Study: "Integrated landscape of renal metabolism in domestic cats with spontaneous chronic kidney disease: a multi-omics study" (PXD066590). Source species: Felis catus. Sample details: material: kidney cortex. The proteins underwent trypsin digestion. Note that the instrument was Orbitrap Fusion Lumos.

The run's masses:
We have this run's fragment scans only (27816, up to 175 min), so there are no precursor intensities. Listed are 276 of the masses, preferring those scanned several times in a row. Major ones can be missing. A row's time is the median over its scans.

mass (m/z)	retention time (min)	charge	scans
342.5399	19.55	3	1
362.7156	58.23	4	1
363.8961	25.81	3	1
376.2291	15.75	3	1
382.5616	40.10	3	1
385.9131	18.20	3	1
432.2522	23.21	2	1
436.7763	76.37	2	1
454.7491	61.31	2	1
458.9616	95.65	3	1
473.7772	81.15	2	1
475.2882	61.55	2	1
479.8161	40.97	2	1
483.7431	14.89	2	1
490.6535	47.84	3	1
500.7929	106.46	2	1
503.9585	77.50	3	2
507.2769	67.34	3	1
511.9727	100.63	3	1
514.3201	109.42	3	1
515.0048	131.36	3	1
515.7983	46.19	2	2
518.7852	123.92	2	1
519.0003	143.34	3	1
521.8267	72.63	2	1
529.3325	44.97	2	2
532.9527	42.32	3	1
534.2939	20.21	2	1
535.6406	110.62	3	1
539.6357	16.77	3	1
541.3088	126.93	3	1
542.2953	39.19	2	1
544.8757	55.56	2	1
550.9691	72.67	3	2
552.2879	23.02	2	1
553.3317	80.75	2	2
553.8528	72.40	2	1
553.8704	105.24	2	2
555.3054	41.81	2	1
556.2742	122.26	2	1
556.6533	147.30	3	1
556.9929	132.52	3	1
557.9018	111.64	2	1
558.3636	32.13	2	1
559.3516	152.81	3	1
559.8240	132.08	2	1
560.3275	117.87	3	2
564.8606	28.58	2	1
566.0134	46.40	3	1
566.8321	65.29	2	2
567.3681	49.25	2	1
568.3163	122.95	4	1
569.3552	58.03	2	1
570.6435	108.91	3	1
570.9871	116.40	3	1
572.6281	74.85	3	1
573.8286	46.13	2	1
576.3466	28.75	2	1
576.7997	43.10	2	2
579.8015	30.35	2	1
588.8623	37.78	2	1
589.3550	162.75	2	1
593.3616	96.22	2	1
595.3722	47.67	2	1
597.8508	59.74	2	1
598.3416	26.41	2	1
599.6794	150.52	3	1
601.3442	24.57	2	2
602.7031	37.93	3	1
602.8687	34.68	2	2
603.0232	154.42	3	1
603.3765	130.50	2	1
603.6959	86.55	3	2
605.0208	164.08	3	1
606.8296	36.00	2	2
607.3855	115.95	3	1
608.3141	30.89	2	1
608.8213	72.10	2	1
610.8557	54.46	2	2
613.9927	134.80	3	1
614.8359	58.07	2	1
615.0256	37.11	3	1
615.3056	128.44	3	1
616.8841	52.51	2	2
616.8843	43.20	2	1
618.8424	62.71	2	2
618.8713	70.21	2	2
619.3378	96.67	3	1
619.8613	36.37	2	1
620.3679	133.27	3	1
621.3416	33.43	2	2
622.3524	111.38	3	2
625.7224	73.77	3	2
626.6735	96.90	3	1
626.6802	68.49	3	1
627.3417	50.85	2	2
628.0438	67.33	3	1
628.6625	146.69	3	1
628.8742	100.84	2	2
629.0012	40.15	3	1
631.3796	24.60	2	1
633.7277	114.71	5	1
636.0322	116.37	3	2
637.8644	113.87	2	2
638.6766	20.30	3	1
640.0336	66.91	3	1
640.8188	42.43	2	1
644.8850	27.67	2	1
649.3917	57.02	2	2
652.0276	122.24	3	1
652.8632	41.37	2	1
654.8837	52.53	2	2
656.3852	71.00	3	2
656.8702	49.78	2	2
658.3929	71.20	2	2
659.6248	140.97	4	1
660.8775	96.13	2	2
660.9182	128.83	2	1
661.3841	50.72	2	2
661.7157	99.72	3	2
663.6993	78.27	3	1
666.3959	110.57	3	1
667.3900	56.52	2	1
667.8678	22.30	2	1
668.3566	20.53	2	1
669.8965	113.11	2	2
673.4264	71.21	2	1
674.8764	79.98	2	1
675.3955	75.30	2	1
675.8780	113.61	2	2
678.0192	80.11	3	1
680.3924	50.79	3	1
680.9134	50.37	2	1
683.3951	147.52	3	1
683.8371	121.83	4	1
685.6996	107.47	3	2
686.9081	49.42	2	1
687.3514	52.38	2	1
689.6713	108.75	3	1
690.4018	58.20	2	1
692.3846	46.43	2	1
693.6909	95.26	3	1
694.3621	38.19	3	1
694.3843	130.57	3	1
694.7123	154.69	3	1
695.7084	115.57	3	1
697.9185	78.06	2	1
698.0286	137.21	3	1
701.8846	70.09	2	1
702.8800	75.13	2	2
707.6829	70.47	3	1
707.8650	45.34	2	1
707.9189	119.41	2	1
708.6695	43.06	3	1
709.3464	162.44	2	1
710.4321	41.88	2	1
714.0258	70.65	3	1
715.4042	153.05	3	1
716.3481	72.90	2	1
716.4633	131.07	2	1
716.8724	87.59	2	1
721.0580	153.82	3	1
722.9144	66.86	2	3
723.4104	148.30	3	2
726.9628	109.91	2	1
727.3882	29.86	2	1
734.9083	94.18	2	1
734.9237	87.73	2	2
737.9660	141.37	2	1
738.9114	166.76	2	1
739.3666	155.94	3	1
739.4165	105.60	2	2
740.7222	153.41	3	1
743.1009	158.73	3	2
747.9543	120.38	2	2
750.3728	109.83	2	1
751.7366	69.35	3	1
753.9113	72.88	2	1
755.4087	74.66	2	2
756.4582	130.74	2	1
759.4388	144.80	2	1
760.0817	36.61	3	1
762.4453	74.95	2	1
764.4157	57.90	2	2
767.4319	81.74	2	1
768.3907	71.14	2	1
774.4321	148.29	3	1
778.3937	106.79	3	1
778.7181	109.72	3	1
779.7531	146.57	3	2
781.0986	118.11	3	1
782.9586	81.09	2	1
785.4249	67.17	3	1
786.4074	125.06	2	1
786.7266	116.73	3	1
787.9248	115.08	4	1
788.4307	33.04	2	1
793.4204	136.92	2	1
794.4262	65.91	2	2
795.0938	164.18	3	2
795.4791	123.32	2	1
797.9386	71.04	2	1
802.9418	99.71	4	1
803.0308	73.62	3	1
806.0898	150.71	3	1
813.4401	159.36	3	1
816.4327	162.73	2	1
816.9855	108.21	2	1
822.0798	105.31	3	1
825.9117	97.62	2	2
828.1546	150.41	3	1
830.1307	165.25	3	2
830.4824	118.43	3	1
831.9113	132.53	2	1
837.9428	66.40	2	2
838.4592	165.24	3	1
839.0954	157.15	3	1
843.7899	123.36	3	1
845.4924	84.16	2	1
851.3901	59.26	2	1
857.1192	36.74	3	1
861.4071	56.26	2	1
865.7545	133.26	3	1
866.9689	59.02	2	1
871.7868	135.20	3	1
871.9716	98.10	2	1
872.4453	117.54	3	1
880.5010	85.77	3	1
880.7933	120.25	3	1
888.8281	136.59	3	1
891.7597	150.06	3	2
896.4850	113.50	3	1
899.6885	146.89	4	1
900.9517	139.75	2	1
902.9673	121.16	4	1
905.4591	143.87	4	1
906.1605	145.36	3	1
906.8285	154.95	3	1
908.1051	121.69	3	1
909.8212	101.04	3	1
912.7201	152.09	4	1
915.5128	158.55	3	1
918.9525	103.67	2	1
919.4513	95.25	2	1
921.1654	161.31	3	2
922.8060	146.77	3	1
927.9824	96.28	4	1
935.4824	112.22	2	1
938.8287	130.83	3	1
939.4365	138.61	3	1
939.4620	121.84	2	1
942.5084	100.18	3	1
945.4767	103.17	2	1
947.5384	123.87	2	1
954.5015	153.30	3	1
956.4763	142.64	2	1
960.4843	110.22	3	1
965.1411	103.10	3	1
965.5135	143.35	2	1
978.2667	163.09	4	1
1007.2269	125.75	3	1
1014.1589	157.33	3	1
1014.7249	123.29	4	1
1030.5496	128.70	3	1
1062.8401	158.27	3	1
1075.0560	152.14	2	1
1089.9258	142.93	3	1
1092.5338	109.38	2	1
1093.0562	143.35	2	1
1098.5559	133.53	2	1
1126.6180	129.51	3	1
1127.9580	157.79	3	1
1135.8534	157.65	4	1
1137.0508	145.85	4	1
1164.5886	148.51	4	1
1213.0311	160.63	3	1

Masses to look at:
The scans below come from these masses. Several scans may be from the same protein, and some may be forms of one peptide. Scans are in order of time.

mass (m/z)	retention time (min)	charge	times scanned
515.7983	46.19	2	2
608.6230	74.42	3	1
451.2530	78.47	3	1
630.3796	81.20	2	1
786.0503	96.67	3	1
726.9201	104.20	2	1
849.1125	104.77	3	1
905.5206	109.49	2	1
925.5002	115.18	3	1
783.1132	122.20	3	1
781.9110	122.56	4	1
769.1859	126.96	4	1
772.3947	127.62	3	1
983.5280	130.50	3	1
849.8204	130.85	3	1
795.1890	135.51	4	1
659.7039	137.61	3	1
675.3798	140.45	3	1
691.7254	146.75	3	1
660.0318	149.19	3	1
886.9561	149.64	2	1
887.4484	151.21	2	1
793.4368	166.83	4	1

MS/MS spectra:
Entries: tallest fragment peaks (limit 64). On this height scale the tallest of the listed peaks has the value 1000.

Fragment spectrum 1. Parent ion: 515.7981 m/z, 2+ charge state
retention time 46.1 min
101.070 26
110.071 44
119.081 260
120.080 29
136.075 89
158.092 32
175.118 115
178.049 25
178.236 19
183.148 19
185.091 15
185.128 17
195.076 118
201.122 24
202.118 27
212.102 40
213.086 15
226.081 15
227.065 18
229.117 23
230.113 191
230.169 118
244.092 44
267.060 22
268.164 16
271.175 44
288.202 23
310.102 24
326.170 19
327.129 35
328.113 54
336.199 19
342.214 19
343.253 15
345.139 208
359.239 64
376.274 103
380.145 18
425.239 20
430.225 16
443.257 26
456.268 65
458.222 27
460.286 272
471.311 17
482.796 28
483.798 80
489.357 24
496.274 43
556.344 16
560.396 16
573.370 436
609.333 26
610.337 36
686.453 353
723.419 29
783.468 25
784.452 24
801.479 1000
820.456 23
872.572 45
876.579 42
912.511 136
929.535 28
Candidate peptides:
1. TQDIITAIR - 0.99
Marked peaks: 101.070 = Q immonium, 158.092 = y(1)-NH3, 175.118 = y(1), 185.128 = int. AI, 201.122 = int. DI-CO, 202.118 = a(2), 212.102 = b(2)-H2O, 213.086 = b(2)-NH3, 229.117 = int. DI, 230.113 = b(2), 244.092 = int. QD, 271.175 = y(2)-NH3, 288.202 = y(2), 327.129 = b(3)-H2O, 328.113 = b(3)-NH3, 342.214 = y(3)-NH3, 345.139 = b(3), 359.239 = y(3), 430.225 = a(4), 443.257 = y(4)-NH3, 456.268 = y(8)-H2O++, 458.222 = b(4), 460.286 = y(4), 556.344 = y(5)-NH3, 573.370 = y(5), 686.453 = y(6), 783.468 = y(7)-H2O, 784.452 = y(7)-NH3, 801.479 = y(7), 912.511 = y(8)-NH3, 929.535 = y(8)

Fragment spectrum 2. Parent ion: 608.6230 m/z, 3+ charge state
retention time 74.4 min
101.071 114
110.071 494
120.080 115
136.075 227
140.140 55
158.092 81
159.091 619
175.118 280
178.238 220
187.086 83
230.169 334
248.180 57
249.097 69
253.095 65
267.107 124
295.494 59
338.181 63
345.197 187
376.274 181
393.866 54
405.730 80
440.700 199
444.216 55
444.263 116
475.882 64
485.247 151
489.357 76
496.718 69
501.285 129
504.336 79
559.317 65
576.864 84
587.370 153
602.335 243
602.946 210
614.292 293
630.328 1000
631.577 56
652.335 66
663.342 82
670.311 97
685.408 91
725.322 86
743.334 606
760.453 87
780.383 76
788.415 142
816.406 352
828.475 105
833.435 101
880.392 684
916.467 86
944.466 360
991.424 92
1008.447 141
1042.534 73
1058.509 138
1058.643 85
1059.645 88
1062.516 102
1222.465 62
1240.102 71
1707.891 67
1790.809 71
Candidate peptides:
1. (+229.16)-DVGEWQHEEFYR - 0.99
Marked peaks: 101.071 = Q immonium, 110.071 = H immonium, 120.080 = F immonium, 136.075 = Y immonium, 158.092 = y(1)-NH3, 159.091 = W immonium, 175.118 = y(1), 230.169 = cleaved tag, 249.097 = int. HE-H2O, 267.107 = int. HE, 338.181 = y(2), 345.197 = b(1), 440.700 = y(6)++, 444.263 = b(2), 485.247 = y(3), 501.285 = b(3), 602.335 = a(4), 602.946 = precursor-NH3+++, 614.292 = y(4), 630.328 = b(4), 670.311 = b(9)++, 725.322 = y(5)-H2O, 743.334 = y(5), 788.415 = a(5), 816.406 = b(5), 880.392 = y(6), 916.467 = a(6), 944.466 = b(6), 991.424 = y(7)-NH3, 1008.447 = y(7)

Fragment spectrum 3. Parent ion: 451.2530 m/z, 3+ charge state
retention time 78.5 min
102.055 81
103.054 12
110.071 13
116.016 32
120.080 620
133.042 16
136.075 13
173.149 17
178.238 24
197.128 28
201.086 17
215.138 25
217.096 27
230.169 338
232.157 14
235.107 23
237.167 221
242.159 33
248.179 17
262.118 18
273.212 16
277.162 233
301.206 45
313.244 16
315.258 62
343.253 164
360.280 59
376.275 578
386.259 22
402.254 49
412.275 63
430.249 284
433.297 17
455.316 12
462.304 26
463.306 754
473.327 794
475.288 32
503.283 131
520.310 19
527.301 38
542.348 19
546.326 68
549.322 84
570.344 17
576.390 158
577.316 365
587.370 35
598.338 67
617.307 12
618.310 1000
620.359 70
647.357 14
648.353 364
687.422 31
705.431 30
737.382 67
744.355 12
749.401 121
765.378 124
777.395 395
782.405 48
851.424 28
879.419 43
Candidate peptides:
1. (+229.16)-LC(+57.02)DFNPK(+229.16) - 0.99
Marked peaks: 120.080 = F immonium, 133.042 = C(cam) immonium, 230.169 = cleaved tag, 237.167 = y(2)++, 262.118 = int. FN, 315.258 = a(1), 343.253 = b(1), 376.275 = y(1), 455.316 = y(2)-H2O, 473.327 = y(2), 475.288 = a(2), 503.283 = b(2), 570.344 = y(3)-NH3, 587.370 = y(3), 618.310 = b(3), 737.382 = a(4), 765.378 = b(4), 851.424 = a(5), 879.419 = b(5)

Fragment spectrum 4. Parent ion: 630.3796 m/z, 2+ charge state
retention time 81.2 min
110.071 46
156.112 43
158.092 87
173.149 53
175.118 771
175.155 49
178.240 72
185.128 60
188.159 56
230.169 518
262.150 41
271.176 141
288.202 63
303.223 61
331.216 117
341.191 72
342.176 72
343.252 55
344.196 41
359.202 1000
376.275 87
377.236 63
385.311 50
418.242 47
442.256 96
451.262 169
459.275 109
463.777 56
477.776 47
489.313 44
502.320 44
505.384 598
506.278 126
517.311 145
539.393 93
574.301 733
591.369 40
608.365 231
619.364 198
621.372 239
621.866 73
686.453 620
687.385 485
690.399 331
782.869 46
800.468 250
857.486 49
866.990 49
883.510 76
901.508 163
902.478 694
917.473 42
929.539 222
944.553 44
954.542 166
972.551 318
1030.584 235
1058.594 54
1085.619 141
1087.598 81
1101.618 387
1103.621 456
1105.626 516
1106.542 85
Relative to scan 1, the neutral mass is about 229.16 Da heavier. The peaks in common include scan 1's y(1), y(2), y(6) and y(8). Shifted by that mass: scan 1's b(2) to 459.275, b(3) to 574.301, b(4) to 687.385.
Candidate peptides:
1. (+229.16)-TQDIITAIR - 0.99
Marked peaks: 158.092 = y(1)-NH3, 175.118 = y(1), 185.128 = int. AI, 230.169 = cleaved tag, 271.176 = y(2)-NH3, 288.202 = y(2), 303.223 = a(1), 331.216 = b(1), 459.275 = b(2), 574.301 = b(3), 621.372 = precursor-H2O++, 621.866 = precursor-NH3++, 686.453 = y(6), 687.385 = b(4), 800.468 = b(5), 883.510 = b(6)-H2O, 901.508 = b(6), 929.539 = y(8), 944.553 = a(7), 954.542 = b(7)-H2O, 972.551 = b(7)

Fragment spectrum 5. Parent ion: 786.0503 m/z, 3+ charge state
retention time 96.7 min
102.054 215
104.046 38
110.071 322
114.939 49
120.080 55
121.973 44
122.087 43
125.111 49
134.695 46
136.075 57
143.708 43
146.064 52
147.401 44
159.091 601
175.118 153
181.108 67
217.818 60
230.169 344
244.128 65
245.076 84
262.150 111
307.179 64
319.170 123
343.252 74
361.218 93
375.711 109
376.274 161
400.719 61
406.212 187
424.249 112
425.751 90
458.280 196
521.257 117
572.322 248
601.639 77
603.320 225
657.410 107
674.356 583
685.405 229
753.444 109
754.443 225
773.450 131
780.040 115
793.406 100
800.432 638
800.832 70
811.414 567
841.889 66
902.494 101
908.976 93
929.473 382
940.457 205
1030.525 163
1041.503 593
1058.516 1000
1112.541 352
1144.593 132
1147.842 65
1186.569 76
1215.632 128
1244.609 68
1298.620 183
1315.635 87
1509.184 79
Candidate peptides:
1. (+229.16)-LDNLDEEWATEHANQVSR - 0.99
Marked peaks: 102.054 = E immonium, 110.071 = H immonium, 159.091 = W immonium, 175.118 = y(1), 230.169 = cleaved tag, 245.076 = int. DE, 262.150 = y(2), 343.252 = b(1), 361.218 = y(3), 406.212 = y(7)++, 458.280 = b(2), 521.257 = y(9)++, 572.322 = b(3), 603.320 = y(5), 657.410 = a(4), 674.356 = y(6), 685.405 = b(4), 780.040 = precursor-H2O+++, 793.406 = y(7)-H2O, 800.432 = b(5), 811.414 = y(7), 841.889 = b(12)++, 929.473 = b(6), 940.457 = y(8), 1030.525 = a(7), 1041.503 = y(9), 1058.516 = b(7), 1112.541 = y(10), 1298.620 = y(11), 1315.635 = b(9)

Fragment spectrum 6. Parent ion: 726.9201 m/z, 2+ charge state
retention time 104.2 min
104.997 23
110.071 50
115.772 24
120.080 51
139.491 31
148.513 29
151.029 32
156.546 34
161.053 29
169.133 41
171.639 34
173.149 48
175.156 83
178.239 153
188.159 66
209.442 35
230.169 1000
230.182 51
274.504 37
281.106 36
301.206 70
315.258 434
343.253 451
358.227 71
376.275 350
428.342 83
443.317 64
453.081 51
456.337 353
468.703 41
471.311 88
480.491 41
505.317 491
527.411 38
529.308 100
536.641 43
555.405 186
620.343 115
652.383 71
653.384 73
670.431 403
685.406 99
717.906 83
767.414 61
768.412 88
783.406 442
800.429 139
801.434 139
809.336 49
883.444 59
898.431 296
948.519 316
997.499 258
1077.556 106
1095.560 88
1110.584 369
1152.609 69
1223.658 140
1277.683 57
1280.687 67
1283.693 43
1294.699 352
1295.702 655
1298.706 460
Candidate peptides:
1. (+229.16)-ILVDYDEK(+229.16) - 0.99
Marked peaks: 230.169 = cleaved tag, 315.258 = a(1), 343.253 = b(1), 376.275 = y(1), 428.342 = a(2), 456.337 = b(2), 505.317 = y(2), 527.411 = a(3), 555.405 = b(3), 620.343 = y(3), 670.431 = b(4), 717.906 = precursor-H2O++, 783.406 = y(4), 898.431 = y(5), 948.519 = b(6), 997.499 = y(6), 1077.556 = b(7), 1110.584 = y(7)

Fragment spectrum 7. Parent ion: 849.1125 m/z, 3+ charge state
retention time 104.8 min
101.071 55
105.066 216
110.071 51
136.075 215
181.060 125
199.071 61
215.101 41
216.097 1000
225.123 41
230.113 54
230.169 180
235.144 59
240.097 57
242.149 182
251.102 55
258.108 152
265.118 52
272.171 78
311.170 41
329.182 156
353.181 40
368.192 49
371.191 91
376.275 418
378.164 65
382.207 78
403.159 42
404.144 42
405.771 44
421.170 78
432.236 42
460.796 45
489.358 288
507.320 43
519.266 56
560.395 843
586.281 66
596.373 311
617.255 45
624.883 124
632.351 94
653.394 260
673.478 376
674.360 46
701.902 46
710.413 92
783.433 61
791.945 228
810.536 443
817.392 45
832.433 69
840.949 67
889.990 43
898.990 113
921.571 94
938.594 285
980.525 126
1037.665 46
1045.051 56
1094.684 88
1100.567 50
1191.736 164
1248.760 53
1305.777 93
Candidate peptides:
1. SQIQEYVDYNGGPGVQHIALK(+229.16) - 0.99
Marked peaks: 101.071 = Q immonium, 110.071 = H immonium, 136.075 = Y immonium, 199.071 = b(2)-NH3, 215.101 = int. VD, 216.097 = b(2), 230.113 = int. QE-CO, 230.169 = cleaved tag, 240.097 = int. QE-H2O, 242.149 = int. QI, 258.108 = int. QE, 311.170 = b(3)-H2O, 329.182 = b(3), 353.181 = int. IQE-H2O, 371.191 = int. IQE, 376.275 = y(1), 378.164 = int. YVD, 382.207 = int. PGVQ, 403.159 = int. QEY-H2O, 405.771 = y(5)++, 421.170 = int. QEY, 489.358 = y(2), 519.266 = int. PGVQH, 560.395 = y(3), 586.281 = b(5), 596.373 = y(9)++, 624.883 = y(10)++, 632.351 = int. PGVQHI, 653.394 = y(11)++, 673.478 = y(4), 701.902 = y(12)-NH3++, 710.413 = y(12)++, 783.433 = y(13)-NH3++, 791.945 = y(13)++, 810.536 = y(5), 840.949 = y(14)-NH3++, 889.990 = y(15)-H2O++, 898.990 = y(15)++, 921.571 = y(6)-NH3, 938.594 = y(6), 980.525 = y(16)++, 1037.665 = y(7), 1045.051 = y(17)++, 1094.684 = y(8), 1100.567 = y(18)-NH3++, 1191.736 = y(9), 1248.760 = y(10), 1305.777 = y(11)

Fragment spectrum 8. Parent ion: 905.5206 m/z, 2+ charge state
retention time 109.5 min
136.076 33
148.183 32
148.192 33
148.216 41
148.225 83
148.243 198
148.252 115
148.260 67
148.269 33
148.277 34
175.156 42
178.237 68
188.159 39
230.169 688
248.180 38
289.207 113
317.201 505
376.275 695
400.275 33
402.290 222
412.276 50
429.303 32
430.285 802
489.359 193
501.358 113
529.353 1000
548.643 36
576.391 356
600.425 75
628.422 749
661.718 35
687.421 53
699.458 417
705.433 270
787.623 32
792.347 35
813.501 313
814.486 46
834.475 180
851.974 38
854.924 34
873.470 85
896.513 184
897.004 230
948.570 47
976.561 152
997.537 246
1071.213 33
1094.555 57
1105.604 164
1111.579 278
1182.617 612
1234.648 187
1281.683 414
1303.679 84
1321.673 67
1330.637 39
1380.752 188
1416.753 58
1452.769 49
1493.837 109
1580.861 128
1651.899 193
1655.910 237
Candidate peptides:
1. (+229.16)-SIVVANYEESIK(+229.16) - 0.99
Marked peaks: 136.076 = Y immonium, 230.169 = cleaved tag, 289.207 = a(1), 317.201 = b(1), 376.275 = y(1), 402.290 = a(2), 412.276 = b(2)-H2O, 430.285 = b(2), 489.359 = y(2), 501.358 = a(3), 529.353 = b(3), 576.391 = y(3), 600.425 = a(4), 628.422 = b(4), 687.421 = y(4)-H2O, 699.458 = b(5), 705.433 = y(4), 813.501 = b(6), 834.475 = y(5), 896.513 = precursor-H2O++, 897.004 = precursor-NH3++, 948.570 = a(7), 976.561 = b(7), 997.537 = y(6), 1094.555 = y(7)-NH3, 1105.604 = b(8), 1111.579 = y(7), 1182.617 = y(8), 1234.648 = b(9), 1281.683 = y(9), 1303.679 = b(10)-H2O, 1321.673 = b(10), 1380.752 = y(10), 1416.753 = b(11)-H2O, 1493.837 = y(11)

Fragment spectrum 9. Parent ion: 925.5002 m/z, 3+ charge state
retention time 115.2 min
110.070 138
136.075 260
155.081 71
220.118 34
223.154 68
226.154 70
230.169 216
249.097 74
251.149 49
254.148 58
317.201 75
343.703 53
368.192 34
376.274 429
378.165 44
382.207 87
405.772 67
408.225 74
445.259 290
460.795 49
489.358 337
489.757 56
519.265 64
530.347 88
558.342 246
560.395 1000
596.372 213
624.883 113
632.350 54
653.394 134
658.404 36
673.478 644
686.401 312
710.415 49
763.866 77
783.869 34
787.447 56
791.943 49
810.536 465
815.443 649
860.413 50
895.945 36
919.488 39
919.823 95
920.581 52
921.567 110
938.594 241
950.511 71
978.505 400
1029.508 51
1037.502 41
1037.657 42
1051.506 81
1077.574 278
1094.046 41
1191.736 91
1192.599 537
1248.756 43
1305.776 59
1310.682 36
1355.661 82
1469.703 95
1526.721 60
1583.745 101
Relative to scan 7, this peptide measures about 229.16 Da heavier. The peaks in common include scan 7's y(9), y(9)++, y(10), y(10)++, y(11), y(11)++, y(12)++ and y(13)++. Moved by the same mass: scan 7's b(2) to 445.259, b(3) to 558.342, b(5) to 815.443.
Candidate peptides:
1. (+229.16)-SQIQEYVDYNGGPGVQHIALK(+229.16) - 0.99
Marked peaks: 110.070 = H immonium, 136.075 = Y immonium, 155.081 = int. GP, 223.154 = int. HI-CO, 230.169 = cleaved tag, 251.149 = int. HI, 254.148 = int. PGV, 317.201 = b(1), 376.274 = y(1), 378.165 = int. YVD, 382.207 = int. PGVQ, 405.772 = y(5)++, 445.259 = b(2), 489.358 = y(2), 519.265 = int. PGVQH, 530.347 = a(3), 558.342 = b(3), 560.395 = y(3), 596.372 = y(9)++, 624.883 = y(10)++, 632.350 = int. PGVQHI, 653.394 = y(11)++, 658.404 = a(4), 673.478 = y(4), 686.401 = b(4), 710.415 = y(12)++, 787.447 = a(5), 791.943 = y(13)++, 810.536 = y(5), 815.443 = b(5), 919.488 = precursor-H2O+++, 919.823 = precursor-NH3+++, 921.567 = y(6)-NH3, 938.594 = y(6), 950.511 = a(6), 978.505 = b(6), 1037.657 = y(7), 1051.506 = b(17)++, 1077.574 = b(7), 1191.736 = y(9), 1192.599 = b(8), 1248.756 = y(10), 1305.776 = y(11), 1355.661 = b(9), 1469.703 = b(10), 1526.721 = b(11), 1583.745 = b(12)

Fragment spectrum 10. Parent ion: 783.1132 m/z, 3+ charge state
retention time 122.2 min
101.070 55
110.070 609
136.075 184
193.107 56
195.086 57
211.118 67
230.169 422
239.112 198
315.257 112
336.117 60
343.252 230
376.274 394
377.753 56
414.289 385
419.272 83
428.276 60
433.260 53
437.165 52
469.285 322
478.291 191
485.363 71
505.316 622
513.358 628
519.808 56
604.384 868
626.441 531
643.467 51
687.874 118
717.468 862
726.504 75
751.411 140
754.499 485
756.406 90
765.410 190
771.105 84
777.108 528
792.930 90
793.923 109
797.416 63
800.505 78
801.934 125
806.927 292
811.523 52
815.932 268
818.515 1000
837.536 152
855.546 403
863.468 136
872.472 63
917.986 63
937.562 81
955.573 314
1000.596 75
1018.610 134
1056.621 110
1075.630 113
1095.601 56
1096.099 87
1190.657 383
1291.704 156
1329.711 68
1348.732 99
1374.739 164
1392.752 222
Candidate peptides:
1. (+229.16)-LAVLQTYGDTTHTLVEK(+229.16) - 0.99
Marked peaks: 101.070 = Q immonium, 110.070 = H immonium, 136.075 = Y immonium, 211.118 = int. TH-CO, 230.169 = cleaved tag, 239.112 = int. TH, 315.257 = a(1), 336.117 = int. YGD, 343.252 = b(1), 376.274 = y(1), 414.289 = b(2), 437.165 = int. TYGD, 469.285 = y(6)-H2O++, 478.291 = y(6)++, 485.363 = a(3), 505.316 = y(2), 513.358 = b(3), 519.808 = y(7)-H2O++, 604.384 = y(3), 626.441 = b(4), 717.468 = y(4), 726.504 = a(5), 754.499 = b(5), 756.406 = b(12)-H2O++, 765.410 = b(12)++, 777.108 = precursor-H2O+++, 797.416 = y(12)++, 800.505 = y(5)-H2O, 806.927 = b(13)-H2O++, 815.932 = b(13)++, 818.515 = y(5), 837.536 = b(6)-H2O, 855.546 = b(6), 863.468 = b(14)-H2O++, 872.472 = b(14)++, 917.986 = y(14)++, 937.562 = y(6)-H2O, 955.573 = y(6), 1000.596 = b(7)-H2O, 1018.610 = b(7), 1056.621 = y(7), 1075.630 = b(8), 1190.657 = b(9), 1291.704 = b(10), 1329.711 = y(10), 1374.739 = b(11)-H2O, 1392.752 = b(11)

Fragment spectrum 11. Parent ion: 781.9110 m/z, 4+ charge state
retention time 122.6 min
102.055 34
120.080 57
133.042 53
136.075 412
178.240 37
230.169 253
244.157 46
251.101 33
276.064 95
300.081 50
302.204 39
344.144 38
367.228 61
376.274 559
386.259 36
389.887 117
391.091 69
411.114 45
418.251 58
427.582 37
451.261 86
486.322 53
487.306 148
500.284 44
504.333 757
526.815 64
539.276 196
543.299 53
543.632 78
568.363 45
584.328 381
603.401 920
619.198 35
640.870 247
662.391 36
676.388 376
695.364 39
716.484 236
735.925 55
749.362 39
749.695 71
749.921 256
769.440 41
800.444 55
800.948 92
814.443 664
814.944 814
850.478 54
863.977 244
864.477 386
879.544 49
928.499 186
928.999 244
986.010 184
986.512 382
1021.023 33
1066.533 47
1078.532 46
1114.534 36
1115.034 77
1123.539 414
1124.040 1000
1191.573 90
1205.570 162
Candidate peptides:
1. (+229.16)-HGDGVK(+229.16)DIAFEVEDC(+57.02)DYIVQK(+229.16) - 0.99
Marked peaks: 102.055 = E immonium, 120.080 = F immonium, 133.042 = C(cam) immonium, 136.075 = Y immonium, 230.169 = cleaved tag, 244.157 = y(2)-NH3++, 276.064 = int. DC(+57.02), 302.204 = y(3)++, 344.144 = int. VED, 367.228 = b(1), 376.274 = y(1), 389.887 = b(7)+++, 391.091 = int. DC(+57.02)D, 427.582 = b(8)+++, 451.261 = b(9)+++, 486.322 = y(2)-H2O, 487.306 = y(2)-NH3, 500.284 = b(10)+++, 504.333 = y(2), 526.815 = b(6)++, 539.276 = b(3), 543.299 = b(11)+++, 543.632 = b(11)+++ M+1, 584.328 = b(7)++, 603.401 = y(3), 640.870 = b(8)++, 676.388 = b(9)++, 695.364 = b(5), 716.484 = y(4), 749.921 = b(10)++, 814.443 = b(11)++, 814.944 = b(11)++ M+1, 863.977 = b(12)++, 864.477 = b(12)++ M+1, 879.544 = y(5), 928.499 = b(13)++, 928.999 = b(13)++ M+1, 986.010 = b(14)++, 986.512 = b(14)++ M+1, 1114.534 = b(16)-H2O++, 1115.034 = b(16)-NH3++, 1123.539 = b(16)++, 1124.040 = b(16)++ M+1

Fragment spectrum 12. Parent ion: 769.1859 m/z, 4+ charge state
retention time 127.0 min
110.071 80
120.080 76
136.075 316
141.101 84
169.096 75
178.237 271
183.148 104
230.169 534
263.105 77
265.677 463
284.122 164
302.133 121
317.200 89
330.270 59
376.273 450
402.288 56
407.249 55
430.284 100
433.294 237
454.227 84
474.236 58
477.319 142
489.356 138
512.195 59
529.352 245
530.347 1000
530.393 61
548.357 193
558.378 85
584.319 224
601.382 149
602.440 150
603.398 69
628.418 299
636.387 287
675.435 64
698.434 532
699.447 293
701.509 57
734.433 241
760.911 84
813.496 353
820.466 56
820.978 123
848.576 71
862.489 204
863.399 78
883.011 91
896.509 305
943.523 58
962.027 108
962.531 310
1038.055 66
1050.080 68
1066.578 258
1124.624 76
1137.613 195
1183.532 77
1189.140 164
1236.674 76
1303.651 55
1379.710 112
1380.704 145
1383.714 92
Compared with scan 8, the neutral mass is about 1263.69 Da heavier. Recurring here: that scan's b(1), b(2), b(3), b(4), b(6) and y(1).
Candidate peptides:
1. (+229.16)-SIVVANYEESIK(+229.16)MPINEPAPGK(+229.16) - 0.99
Marked peaks: 136.075 = Y immonium, 141.101 = int. PA-CO, 169.096 = int. PA, 230.169 = cleaved tag, 265.677 = y(3)++, 317.200 = b(1), 376.273 = y(1), 402.288 = a(2), 430.284 = b(2), 433.294 = y(2), 454.227 = int. PINE, 529.352 = b(3), 530.347 = y(3), 558.378 = int. SIK(+229.16), 601.382 = y(4), 628.418 = b(4), 698.434 = y(5), 813.496 = b(6), 896.509 = b(12)++, 962.027 = b(13)++

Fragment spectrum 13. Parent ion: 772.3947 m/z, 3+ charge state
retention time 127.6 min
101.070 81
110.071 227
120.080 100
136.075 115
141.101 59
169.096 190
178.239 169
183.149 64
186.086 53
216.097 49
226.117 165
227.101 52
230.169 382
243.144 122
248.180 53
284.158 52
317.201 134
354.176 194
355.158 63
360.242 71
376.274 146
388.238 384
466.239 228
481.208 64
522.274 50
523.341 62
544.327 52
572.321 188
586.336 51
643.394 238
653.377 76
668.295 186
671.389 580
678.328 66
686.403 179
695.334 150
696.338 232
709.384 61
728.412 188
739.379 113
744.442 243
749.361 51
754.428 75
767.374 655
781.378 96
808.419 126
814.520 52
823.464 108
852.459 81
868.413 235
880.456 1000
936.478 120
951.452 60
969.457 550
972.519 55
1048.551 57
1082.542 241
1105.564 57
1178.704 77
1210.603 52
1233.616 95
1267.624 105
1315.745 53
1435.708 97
Candidate peptides:
1. (+229.16)-YESSALPAGQLTSLSDYAGR - 0.99
Marked peaks: 101.070 = Q immonium, 136.075 = Y immonium, 141.101 = int. PA-CO, 169.096 = int. PA, 186.086 = int. GQ, 226.117 = int. PAG, 230.169 = cleaved tag, 354.176 = int. PAGQ, 466.239 = y(4), 522.274 = b(2), 668.295 = y(6), 678.328 = b(4)-H2O, 696.338 = b(4), 739.379 = a(5), 749.361 = b(5)-H2O, 767.374 = b(5), 781.378 = y(7), 852.459 = a(6), 868.413 = y(8), 880.456 = b(6), 951.452 = y(9)-H2O, 969.457 = y(9), 1048.551 = b(8), 1082.542 = y(10), 1105.564 = b(9), 1210.603 = y(11), 1233.616 = b(10), 1267.624 = y(12), 1435.708 = y(14)

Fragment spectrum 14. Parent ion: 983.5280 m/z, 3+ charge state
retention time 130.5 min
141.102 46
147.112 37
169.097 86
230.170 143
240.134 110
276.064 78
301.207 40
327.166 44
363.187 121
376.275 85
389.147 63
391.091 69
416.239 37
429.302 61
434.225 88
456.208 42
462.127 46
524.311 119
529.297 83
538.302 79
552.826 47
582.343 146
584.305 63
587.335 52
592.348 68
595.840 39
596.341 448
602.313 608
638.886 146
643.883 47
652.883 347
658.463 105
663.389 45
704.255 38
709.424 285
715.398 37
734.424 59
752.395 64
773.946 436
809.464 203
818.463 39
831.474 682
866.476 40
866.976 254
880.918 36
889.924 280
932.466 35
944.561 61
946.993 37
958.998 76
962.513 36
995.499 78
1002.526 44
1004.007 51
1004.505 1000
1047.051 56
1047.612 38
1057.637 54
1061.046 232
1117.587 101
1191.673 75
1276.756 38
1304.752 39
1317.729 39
Candidate peptides:
1. AK(+229.16)PYEGSILEADC(+57.02)DILIPAASEK(+229.16) - 0.99
Marked peaks: 230.170 = cleaved tag, 240.134 = int. PAA, 327.166 = int. PAAS, 376.275 = y(1), 389.147 = int. C(+57.02)DI, 391.091 = int. DC(+57.02)D, 416.239 = y(6)++, 429.302 = b(2), 456.208 = int. PAASE, 462.127 = int. ADC(+57.02)D, 529.297 = b(8)-H2O++, 538.302 = b(8)++, 592.348 = y(3), 663.389 = y(4), 734.424 = y(5), 752.395 = b(12)++, 818.463 = b(5), 831.474 = y(6), 880.918 = b(14)-H2O++, 889.924 = b(14)++, 944.561 = y(7), 962.513 = b(7), 1057.637 = y(8), 1317.729 = b(10)

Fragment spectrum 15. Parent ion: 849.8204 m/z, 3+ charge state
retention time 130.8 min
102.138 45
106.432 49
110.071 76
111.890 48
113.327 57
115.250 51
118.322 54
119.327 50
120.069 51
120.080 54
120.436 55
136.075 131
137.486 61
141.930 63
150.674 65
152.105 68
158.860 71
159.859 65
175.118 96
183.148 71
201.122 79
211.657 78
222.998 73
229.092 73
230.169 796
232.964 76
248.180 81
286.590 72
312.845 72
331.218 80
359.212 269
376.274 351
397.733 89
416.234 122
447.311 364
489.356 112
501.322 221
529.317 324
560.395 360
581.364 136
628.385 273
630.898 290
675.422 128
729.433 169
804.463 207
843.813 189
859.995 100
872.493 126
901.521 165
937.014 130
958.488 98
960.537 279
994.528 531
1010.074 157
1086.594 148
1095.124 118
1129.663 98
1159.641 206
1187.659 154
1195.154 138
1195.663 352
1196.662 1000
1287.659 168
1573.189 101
Candidate peptides:
1. (+229.16)-EGIVTTAEQEVK(+229.16)EDIAK(+229.16) - 0.99
Marked peaks: 201.122 = int. VT, 230.169 = cleaved tag, 331.218 = a(1), 359.212 = b(1), 376.274 = y(1), 416.234 = b(2), 447.311 = y(2), 501.322 = a(3), 529.317 = b(3), 560.395 = y(3), 581.364 = y(6)++, 628.385 = b(4), 630.898 = y(7)++, 675.422 = y(4), 729.433 = b(5), 804.463 = y(5), 843.813 = precursor-H2O+++, 872.493 = b(12)++, 901.521 = b(7), 937.014 = b(13)++, 960.537 = y(13)++, 994.528 = b(14)++, 1010.074 = y(14)++, 1086.594 = b(16)++, 1095.124 = y(16)++, 1287.659 = b(10)

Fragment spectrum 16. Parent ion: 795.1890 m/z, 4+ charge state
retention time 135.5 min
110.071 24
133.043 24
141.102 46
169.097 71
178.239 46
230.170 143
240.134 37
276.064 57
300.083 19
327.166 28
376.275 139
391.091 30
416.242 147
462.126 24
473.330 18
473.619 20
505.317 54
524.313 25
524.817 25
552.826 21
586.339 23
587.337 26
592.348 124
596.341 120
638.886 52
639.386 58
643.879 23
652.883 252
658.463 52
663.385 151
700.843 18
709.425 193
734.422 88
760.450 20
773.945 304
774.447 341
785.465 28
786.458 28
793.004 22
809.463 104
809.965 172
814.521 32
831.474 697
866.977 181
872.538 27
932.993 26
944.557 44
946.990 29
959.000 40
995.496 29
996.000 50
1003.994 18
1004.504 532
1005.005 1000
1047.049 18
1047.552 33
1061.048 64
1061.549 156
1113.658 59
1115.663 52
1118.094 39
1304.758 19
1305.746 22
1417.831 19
Compared with scan 14, the neutral mass is about 229.16 Da heavier. Recurring here: scan 14's y(1), y(3), y(4), y(5), y(6), y(6)++ and y(7). Shifted by that mass, divided by the ion's charge: scan 14's b(2) to 658.463, b(8)++ to 652.883, b(12)++ to 866.977, b(14)++ to 1004.504.
Candidate peptides:
1. (+229.16)-AK(+229.16)PYEGSILEADC(+57.02)DILIPAASEK(+229.16) - 0.99
Marked peaks: 133.043 = C(cam) immonium, 141.102 = int. PA-CO, 169.097 = int. PA, 230.170 = cleaved tag, 240.134 = int. PAA, 276.064 = int. DC(+57.02), 327.166 = int. PAAS, 376.275 = y(1), 391.091 = int. DC(+57.02)D, 416.242 = y(6)++, 462.126 = int. ADC(+57.02)D, 505.317 = y(2), 524.313 = b(5)++, 524.817 = b(5)++ M+1, 552.826 = b(6)++, 587.337 = b(7)-H2O++, 592.348 = y(3), 596.341 = b(7)++, 643.879 = b(8)-H2O++, 652.883 = b(8)++, 658.463 = b(2), 663.385 = y(4), 709.425 = b(9)++, 734.422 = y(5), 773.945 = b(10)++, 774.447 = b(10)++ M+1, 809.463 = b(11)++, 809.965 = b(11)++ M+1, 831.474 = y(6), 866.977 = b(12)++, 944.557 = y(7), 946.990 = b(13)++, 995.496 = b(14)-H2O++, 996.000 = b(14)-NH3++, 1004.504 = b(14)++, 1005.005 = b(14)++ M+1, 1061.048 = b(15)++, 1061.549 = b(15)++ M+1, 1304.758 = b(8), 1417.831 = b(9)

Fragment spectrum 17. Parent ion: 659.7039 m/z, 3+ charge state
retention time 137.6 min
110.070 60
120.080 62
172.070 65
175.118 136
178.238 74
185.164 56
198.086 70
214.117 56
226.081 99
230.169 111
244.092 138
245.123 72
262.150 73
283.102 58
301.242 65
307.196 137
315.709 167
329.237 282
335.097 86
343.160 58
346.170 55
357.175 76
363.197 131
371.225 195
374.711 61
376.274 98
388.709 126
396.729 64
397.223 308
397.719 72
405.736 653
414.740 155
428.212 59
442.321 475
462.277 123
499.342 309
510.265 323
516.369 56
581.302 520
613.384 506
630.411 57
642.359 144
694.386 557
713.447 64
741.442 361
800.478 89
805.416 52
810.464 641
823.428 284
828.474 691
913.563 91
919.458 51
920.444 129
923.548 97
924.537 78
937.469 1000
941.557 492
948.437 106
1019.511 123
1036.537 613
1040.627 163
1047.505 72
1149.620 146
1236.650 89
Candidate peptides:
1. (+229.16)-VIGNQSLVNELAFTSR - 0.99
Marked peaks: 120.080 = F immonium, 172.070 = int. GN, 175.118 = y(1), 214.117 = int. VN, 226.081 = int. NE-H2O, 230.169 = cleaved tag, 244.092 = int. NE, 245.123 = y(2)-NH3, 262.150 = y(2), 301.242 = a(1), 329.237 = b(1), 343.160 = int. VNE, 346.170 = y(3)-NH3, 357.175 = int. NEL, 363.197 = y(3), 428.212 = int. NELA, 442.321 = b(2), 499.342 = b(3), 510.265 = y(4), 581.302 = y(5), 613.384 = b(4), 694.386 = y(6), 713.447 = a(5), 741.442 = b(5), 800.478 = a(6), 805.416 = y(7)-H2O, 810.464 = b(6)-H2O, 823.428 = y(7), 828.474 = b(6), 913.563 = a(7), 919.458 = y(8)-H2O, 920.444 = y(8)-NH3, 923.548 = b(7)-H2O, 924.537 = b(7)-NH3, 937.469 = y(8), 941.557 = b(7), 1019.511 = y(9)-NH3, 1036.537 = y(9), 1040.627 = b(8), 1149.620 = y(10), 1236.650 = y(11)

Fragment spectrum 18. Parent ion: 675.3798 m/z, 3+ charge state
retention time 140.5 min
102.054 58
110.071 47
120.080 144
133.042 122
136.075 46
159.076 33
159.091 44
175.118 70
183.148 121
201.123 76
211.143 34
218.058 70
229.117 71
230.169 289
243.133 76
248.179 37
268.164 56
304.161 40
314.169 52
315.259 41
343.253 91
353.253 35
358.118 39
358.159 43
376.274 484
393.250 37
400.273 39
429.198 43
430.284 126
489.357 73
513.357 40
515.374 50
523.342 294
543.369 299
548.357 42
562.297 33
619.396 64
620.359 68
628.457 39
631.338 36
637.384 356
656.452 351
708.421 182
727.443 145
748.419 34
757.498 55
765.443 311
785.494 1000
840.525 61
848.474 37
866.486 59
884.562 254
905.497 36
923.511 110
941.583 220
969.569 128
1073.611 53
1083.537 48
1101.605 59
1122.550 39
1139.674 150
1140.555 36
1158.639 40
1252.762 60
Candidate peptides:
1. (+229.16)-LSLLEVGC(+57.02)GTGANFK(+229.16) - 0.99
Marked peaks: 102.054 = E immonium, 120.080 = F immonium, 133.042 = C(cam) immonium, 159.076 = int. GT, 201.123 = int. SL, 218.058 = int. GC(+57.02), 229.117 = int. EV, 230.169 = cleaved tag, 243.133 = int. LE, 315.259 = a(1), 343.253 = b(1), 376.274 = y(1), 430.284 = b(2), 515.374 = a(3), 523.342 = y(2), 543.369 = b(3), 620.359 = y(3)-NH3, 628.457 = a(4), 637.384 = y(3), 656.452 = b(4), 708.421 = y(4), 748.419 = y(5)-NH3, 757.498 = a(5), 765.443 = y(5), 785.494 = b(5), 848.474 = y(6)-H2O, 866.486 = y(6), 884.562 = b(6), 905.497 = y(7)-H2O, 923.511 = y(7), 941.583 = b(7), 1073.611 = a(8), 1083.537 = y(8), 1101.605 = b(8), 1122.550 = y(9)-H2O, 1140.555 = y(9), 1158.639 = b(9)

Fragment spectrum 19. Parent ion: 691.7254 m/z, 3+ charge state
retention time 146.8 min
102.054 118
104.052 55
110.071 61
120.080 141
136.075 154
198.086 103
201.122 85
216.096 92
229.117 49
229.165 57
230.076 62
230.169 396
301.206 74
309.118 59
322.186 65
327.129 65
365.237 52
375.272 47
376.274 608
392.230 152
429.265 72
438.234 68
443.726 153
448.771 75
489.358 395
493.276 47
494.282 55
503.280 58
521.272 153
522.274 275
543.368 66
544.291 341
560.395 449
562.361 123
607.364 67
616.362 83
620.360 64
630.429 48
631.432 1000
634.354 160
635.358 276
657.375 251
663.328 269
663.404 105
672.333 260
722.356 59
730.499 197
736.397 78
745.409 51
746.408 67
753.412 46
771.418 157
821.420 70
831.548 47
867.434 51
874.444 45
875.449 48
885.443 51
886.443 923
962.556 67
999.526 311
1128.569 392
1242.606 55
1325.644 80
Candidate peptides:
1. (+229.16)-AQDLNDLENTVAALK(+229.16) - 0.99
Marked peaks: 102.054 = E immonium, 198.086 = int. NT-H2O, 201.122 = int. TV, 216.096 = int. NT, 229.117 = int. DL, 230.076 = int. ND, 230.169 = cleaved tag, 301.206 = b(1), 376.274 = y(1), 429.265 = b(2), 489.358 = y(2), 543.368 = y(3)-NH3, 544.291 = b(3), 560.395 = y(3), 631.432 = y(4), 657.375 = b(4), 730.499 = y(5), 753.412 = b(5)-H2O, 771.418 = b(5), 831.548 = y(6), 886.443 = b(6), 999.526 = b(7), 1128.569 = b(8), 1242.606 = b(9), 1325.644 = b(10)-H2O

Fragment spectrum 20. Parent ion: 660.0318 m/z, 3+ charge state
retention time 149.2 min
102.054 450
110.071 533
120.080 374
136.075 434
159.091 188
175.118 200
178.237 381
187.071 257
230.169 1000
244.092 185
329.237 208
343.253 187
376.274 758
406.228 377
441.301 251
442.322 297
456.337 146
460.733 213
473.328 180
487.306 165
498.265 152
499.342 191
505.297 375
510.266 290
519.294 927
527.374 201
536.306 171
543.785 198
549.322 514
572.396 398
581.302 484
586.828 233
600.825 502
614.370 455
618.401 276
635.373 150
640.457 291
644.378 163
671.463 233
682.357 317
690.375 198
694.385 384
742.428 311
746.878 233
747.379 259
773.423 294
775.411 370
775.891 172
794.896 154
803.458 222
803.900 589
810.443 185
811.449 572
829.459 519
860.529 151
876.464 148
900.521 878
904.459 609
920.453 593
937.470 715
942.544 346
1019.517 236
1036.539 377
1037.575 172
Against scan 17, this peptide measures about 0.98 Da heavier. Recurring here: that scan's b(2), b(3), y(1), y(4), y(5), y(6), y(8) and y(9). Moved by the same mass: scan 17's b(4) to 614.370, b(5) to 742.428, b(6) to 829.459, b(7) to 942.544.
Candidate peptides:
1. (+229.16)-VIGN(+0.98)QSLVNELAFTSR - 0.99
Marked peaks: 102.054 = E immonium, 120.080 = F immonium, 175.118 = y(1), 230.169 = cleaved tag, 329.237 = b(1), 442.322 = b(2), 499.342 = b(3), 510.266 = y(4), 581.302 = y(5), 614.370 = b(4), 694.385 = y(6), 742.428 = b(5), 811.449 = b(6)-H2O, 829.459 = b(6), 920.453 = y(8)-NH3, 937.470 = y(8), 942.544 = b(7), 1019.517 = y(9)-NH3, 1036.539 = y(9)

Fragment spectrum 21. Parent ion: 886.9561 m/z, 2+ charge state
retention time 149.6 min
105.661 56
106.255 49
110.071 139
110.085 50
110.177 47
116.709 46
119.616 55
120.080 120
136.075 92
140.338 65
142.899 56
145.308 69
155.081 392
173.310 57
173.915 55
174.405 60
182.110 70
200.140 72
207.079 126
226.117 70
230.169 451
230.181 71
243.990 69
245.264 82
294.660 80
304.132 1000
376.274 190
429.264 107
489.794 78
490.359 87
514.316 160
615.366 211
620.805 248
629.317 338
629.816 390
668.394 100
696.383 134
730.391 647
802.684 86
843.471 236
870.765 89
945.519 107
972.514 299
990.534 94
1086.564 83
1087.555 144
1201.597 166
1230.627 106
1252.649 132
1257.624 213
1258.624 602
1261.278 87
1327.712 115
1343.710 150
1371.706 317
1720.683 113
Candidate peptides:
1. (+229.16)-GNLTDLENNGIVPGM - 0.99
Marked peaks: 207.079 = y(2), 230.169 = cleaved tag, 304.132 = y(3), 514.316 = b(3), 615.366 = b(4), 730.391 = b(5), 843.471 = b(6), 972.514 = b(7), 1086.564 = b(8), 1257.624 = b(10)

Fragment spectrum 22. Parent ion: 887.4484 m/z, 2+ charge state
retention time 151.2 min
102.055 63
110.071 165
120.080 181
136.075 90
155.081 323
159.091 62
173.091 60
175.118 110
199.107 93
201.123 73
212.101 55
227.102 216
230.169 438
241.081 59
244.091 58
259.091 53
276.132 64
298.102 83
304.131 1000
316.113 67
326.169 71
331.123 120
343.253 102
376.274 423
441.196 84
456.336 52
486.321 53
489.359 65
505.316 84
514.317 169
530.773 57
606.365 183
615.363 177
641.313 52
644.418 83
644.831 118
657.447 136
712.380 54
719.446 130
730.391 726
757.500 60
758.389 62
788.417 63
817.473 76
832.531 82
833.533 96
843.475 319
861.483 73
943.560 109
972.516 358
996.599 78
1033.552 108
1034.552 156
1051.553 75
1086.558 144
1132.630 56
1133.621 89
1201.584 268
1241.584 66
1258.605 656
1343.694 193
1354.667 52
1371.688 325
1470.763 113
Against scan 21, this peptide measures about 0.98 Da heavier. The peaks in common include scan 21's b(3), b(4), b(5), b(6), b(7), b(8) and y(3). Moved by the same mass: scan 21's b(10) to 1258.605.
Candidate peptides:
1. (+229.16)-GNLTDLENN(+0.98)GIVPGM - 0.99
Marked peaks: 102.055 = E immonium, 155.081 = int. PG, 230.169 = cleaved tag, 244.091 = int. EN, 304.131 = y(3), 486.321 = a(3), 514.317 = b(3), 615.363 = b(4), 712.380 = b(5)-H2O, 730.391 = b(5), 843.475 = b(6), 972.516 = b(7), 1086.558 = b(8), 1201.584 = b(9), 1241.584 = b(10)-NH3, 1258.605 = b(10), 1343.694 = a(11), 1354.667 = b(11)-NH3, 1371.688 = b(11), 1470.763 = b(12)

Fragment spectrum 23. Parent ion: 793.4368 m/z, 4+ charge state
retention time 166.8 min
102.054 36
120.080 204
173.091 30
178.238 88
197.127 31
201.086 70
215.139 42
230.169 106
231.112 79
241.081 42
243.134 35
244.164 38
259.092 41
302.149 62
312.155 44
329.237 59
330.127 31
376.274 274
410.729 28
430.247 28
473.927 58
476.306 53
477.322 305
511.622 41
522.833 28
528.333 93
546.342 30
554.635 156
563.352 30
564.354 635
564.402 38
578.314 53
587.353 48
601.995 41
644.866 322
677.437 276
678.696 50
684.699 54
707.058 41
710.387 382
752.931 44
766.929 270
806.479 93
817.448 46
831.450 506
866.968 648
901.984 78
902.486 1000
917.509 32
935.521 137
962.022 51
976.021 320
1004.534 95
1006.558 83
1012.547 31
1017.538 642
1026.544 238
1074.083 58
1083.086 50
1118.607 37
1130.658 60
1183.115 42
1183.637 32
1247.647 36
Candidate peptides:
1. (+229.16)-VFPNK(+229.16)EDMLEAAFTLAEEISTK(+229.16) - 0.99
Marked peaks: 102.054 = E immonium, 120.080 = F immonium, 173.091 = int. EA-CO, 197.127 = int. TL-H2O, 201.086 = int. EA, 215.139 = int. TL, 230.169 = cleaved tag, 241.081 = int. EE-H2O, 243.134 = int. LE, 259.092 = int. EE, 329.237 = b(1), 330.127 = int. AEE, 376.274 = y(1), 476.306 = b(2), 477.322 = y(2), 522.833 = b(5)++, 546.342 = y(3)-H2O, 564.354 = y(3), 587.353 = b(6)++, 644.866 = b(7)++, 677.437 = y(4), 710.387 = b(8)++, 766.929 = b(9)++, 806.479 = y(5), 831.450 = b(10)++, 866.968 = b(11)++, 902.486 = b(12)++, 917.509 = y(6)-H2O, 935.521 = y(6), 976.021 = b(13)++, 1006.558 = y(7), 1017.538 = b(14)-H2O++, 1026.544 = b(14)++, 1074.083 = b(15)-H2O++, 1083.086 = b(15)++, 1118.607 = b(16)++, 1183.115 = b(17)++, 1247.647 = b(18)++

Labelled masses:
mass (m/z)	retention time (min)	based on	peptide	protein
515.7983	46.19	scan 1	TQDIITAIR	HPD
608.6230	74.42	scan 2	(+229.16)-DVGEWQHEEFYR	TRAP1
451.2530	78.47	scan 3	(+229.16)-LC(+57.02)DFNPK(+229.16)	CLTA
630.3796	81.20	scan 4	(+229.16)-TQDIITAIR	HPD
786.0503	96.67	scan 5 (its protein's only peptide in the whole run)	(+229.16)-LDNLDEEWATEHANQVSR	ODR4 (rests on one peptide)
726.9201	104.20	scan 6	(+229.16)-ILVDYDEK(+229.16)	HPD
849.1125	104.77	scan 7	SQIQEYVDYNGGPGVQHIALK(+229.16)	HPD
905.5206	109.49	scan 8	(+229.16)-SIVVANYEESIK(+229.16)	HPD
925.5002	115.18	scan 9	(+229.16)-SQIQEYVDYNGGPGVQHIALK(+229.16)	HPD
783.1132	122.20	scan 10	(+229.16)-LAVLQTYGDTTHTLVEK(+229.16)	HPD
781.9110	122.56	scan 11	(+229.16)-HGDGVK(+229.16)DIAFEVEDC(+57.02)DYIVQK(+229.16)	HPD
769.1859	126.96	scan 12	(+229.16)-SIVVANYEESIK(+229.16)MPINEPAPGK(+229.16)	HPD
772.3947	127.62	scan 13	(+229.16)-YESSALPAGQLTSLSDYAGR	TRAP1
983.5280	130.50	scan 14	AK(+229.16)PYEGSILEADC(+57.02)DILIPAASEK(+229.16)	GLUD1
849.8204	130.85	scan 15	(+229.16)-EGIVTTAEQEVK(+229.16)EDIAK(+229.16)	TRAP1
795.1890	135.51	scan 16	(+229.16)-AK(+229.16)PYEGSILEADC(+57.02)DILIPAASEK(+229.16)	GLUD1
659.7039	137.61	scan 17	(+229.16)-VIGNQSLVNELAFTSR	ECH1
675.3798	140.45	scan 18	(+229.16)-LSLLEVGC(+57.02)GTGANFK(+229.16)	METTL7A
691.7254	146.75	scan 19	(+229.16)-AQDLNDLENTVAALK(+229.16)	LZTFL1
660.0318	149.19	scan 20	(+229.16)-VIGN(+0.98)QSLVNELAFTSR	ECH1
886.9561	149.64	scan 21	(+229.16)-GNLTDLENNGIVPGM	HPD
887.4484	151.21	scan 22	(+229.16)-GNLTDLENN(+0.98)GIVPGM	HPD
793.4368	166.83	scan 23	(+229.16)-VFPNK(+229.16)EDMLEAAFTLAEEISTK(+229.16)	ECH1

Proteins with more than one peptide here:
- Scans 1, 4, 6, 7, 8, 9, 10, 11, 12, 21 and 22: 8 peptides of 4-hydroxyphenylpyruvate dioxygenase (HPD, A0ABI7Z1G3). These scans cover residues 89-109, 133-149, 226-247, 250-279, 322-329 and 379-393 of its 393 residues.
- Scans 2, 13 and 15: 3 peptides of Histidine kinase/HSP90-like ATPase domain-containing protein (TRAP1, A0ABI7WSF0). These scans cover residues 319-330, 464-480 and 484-503 of its 718 residues.
- Scans 17, 20 and 23: 2 peptides of Enoyl-CoA hydratase 1 (ECH1, A0ABI8AAK7). These scans cover residues 207-222 and 238-259 of its 320 residues.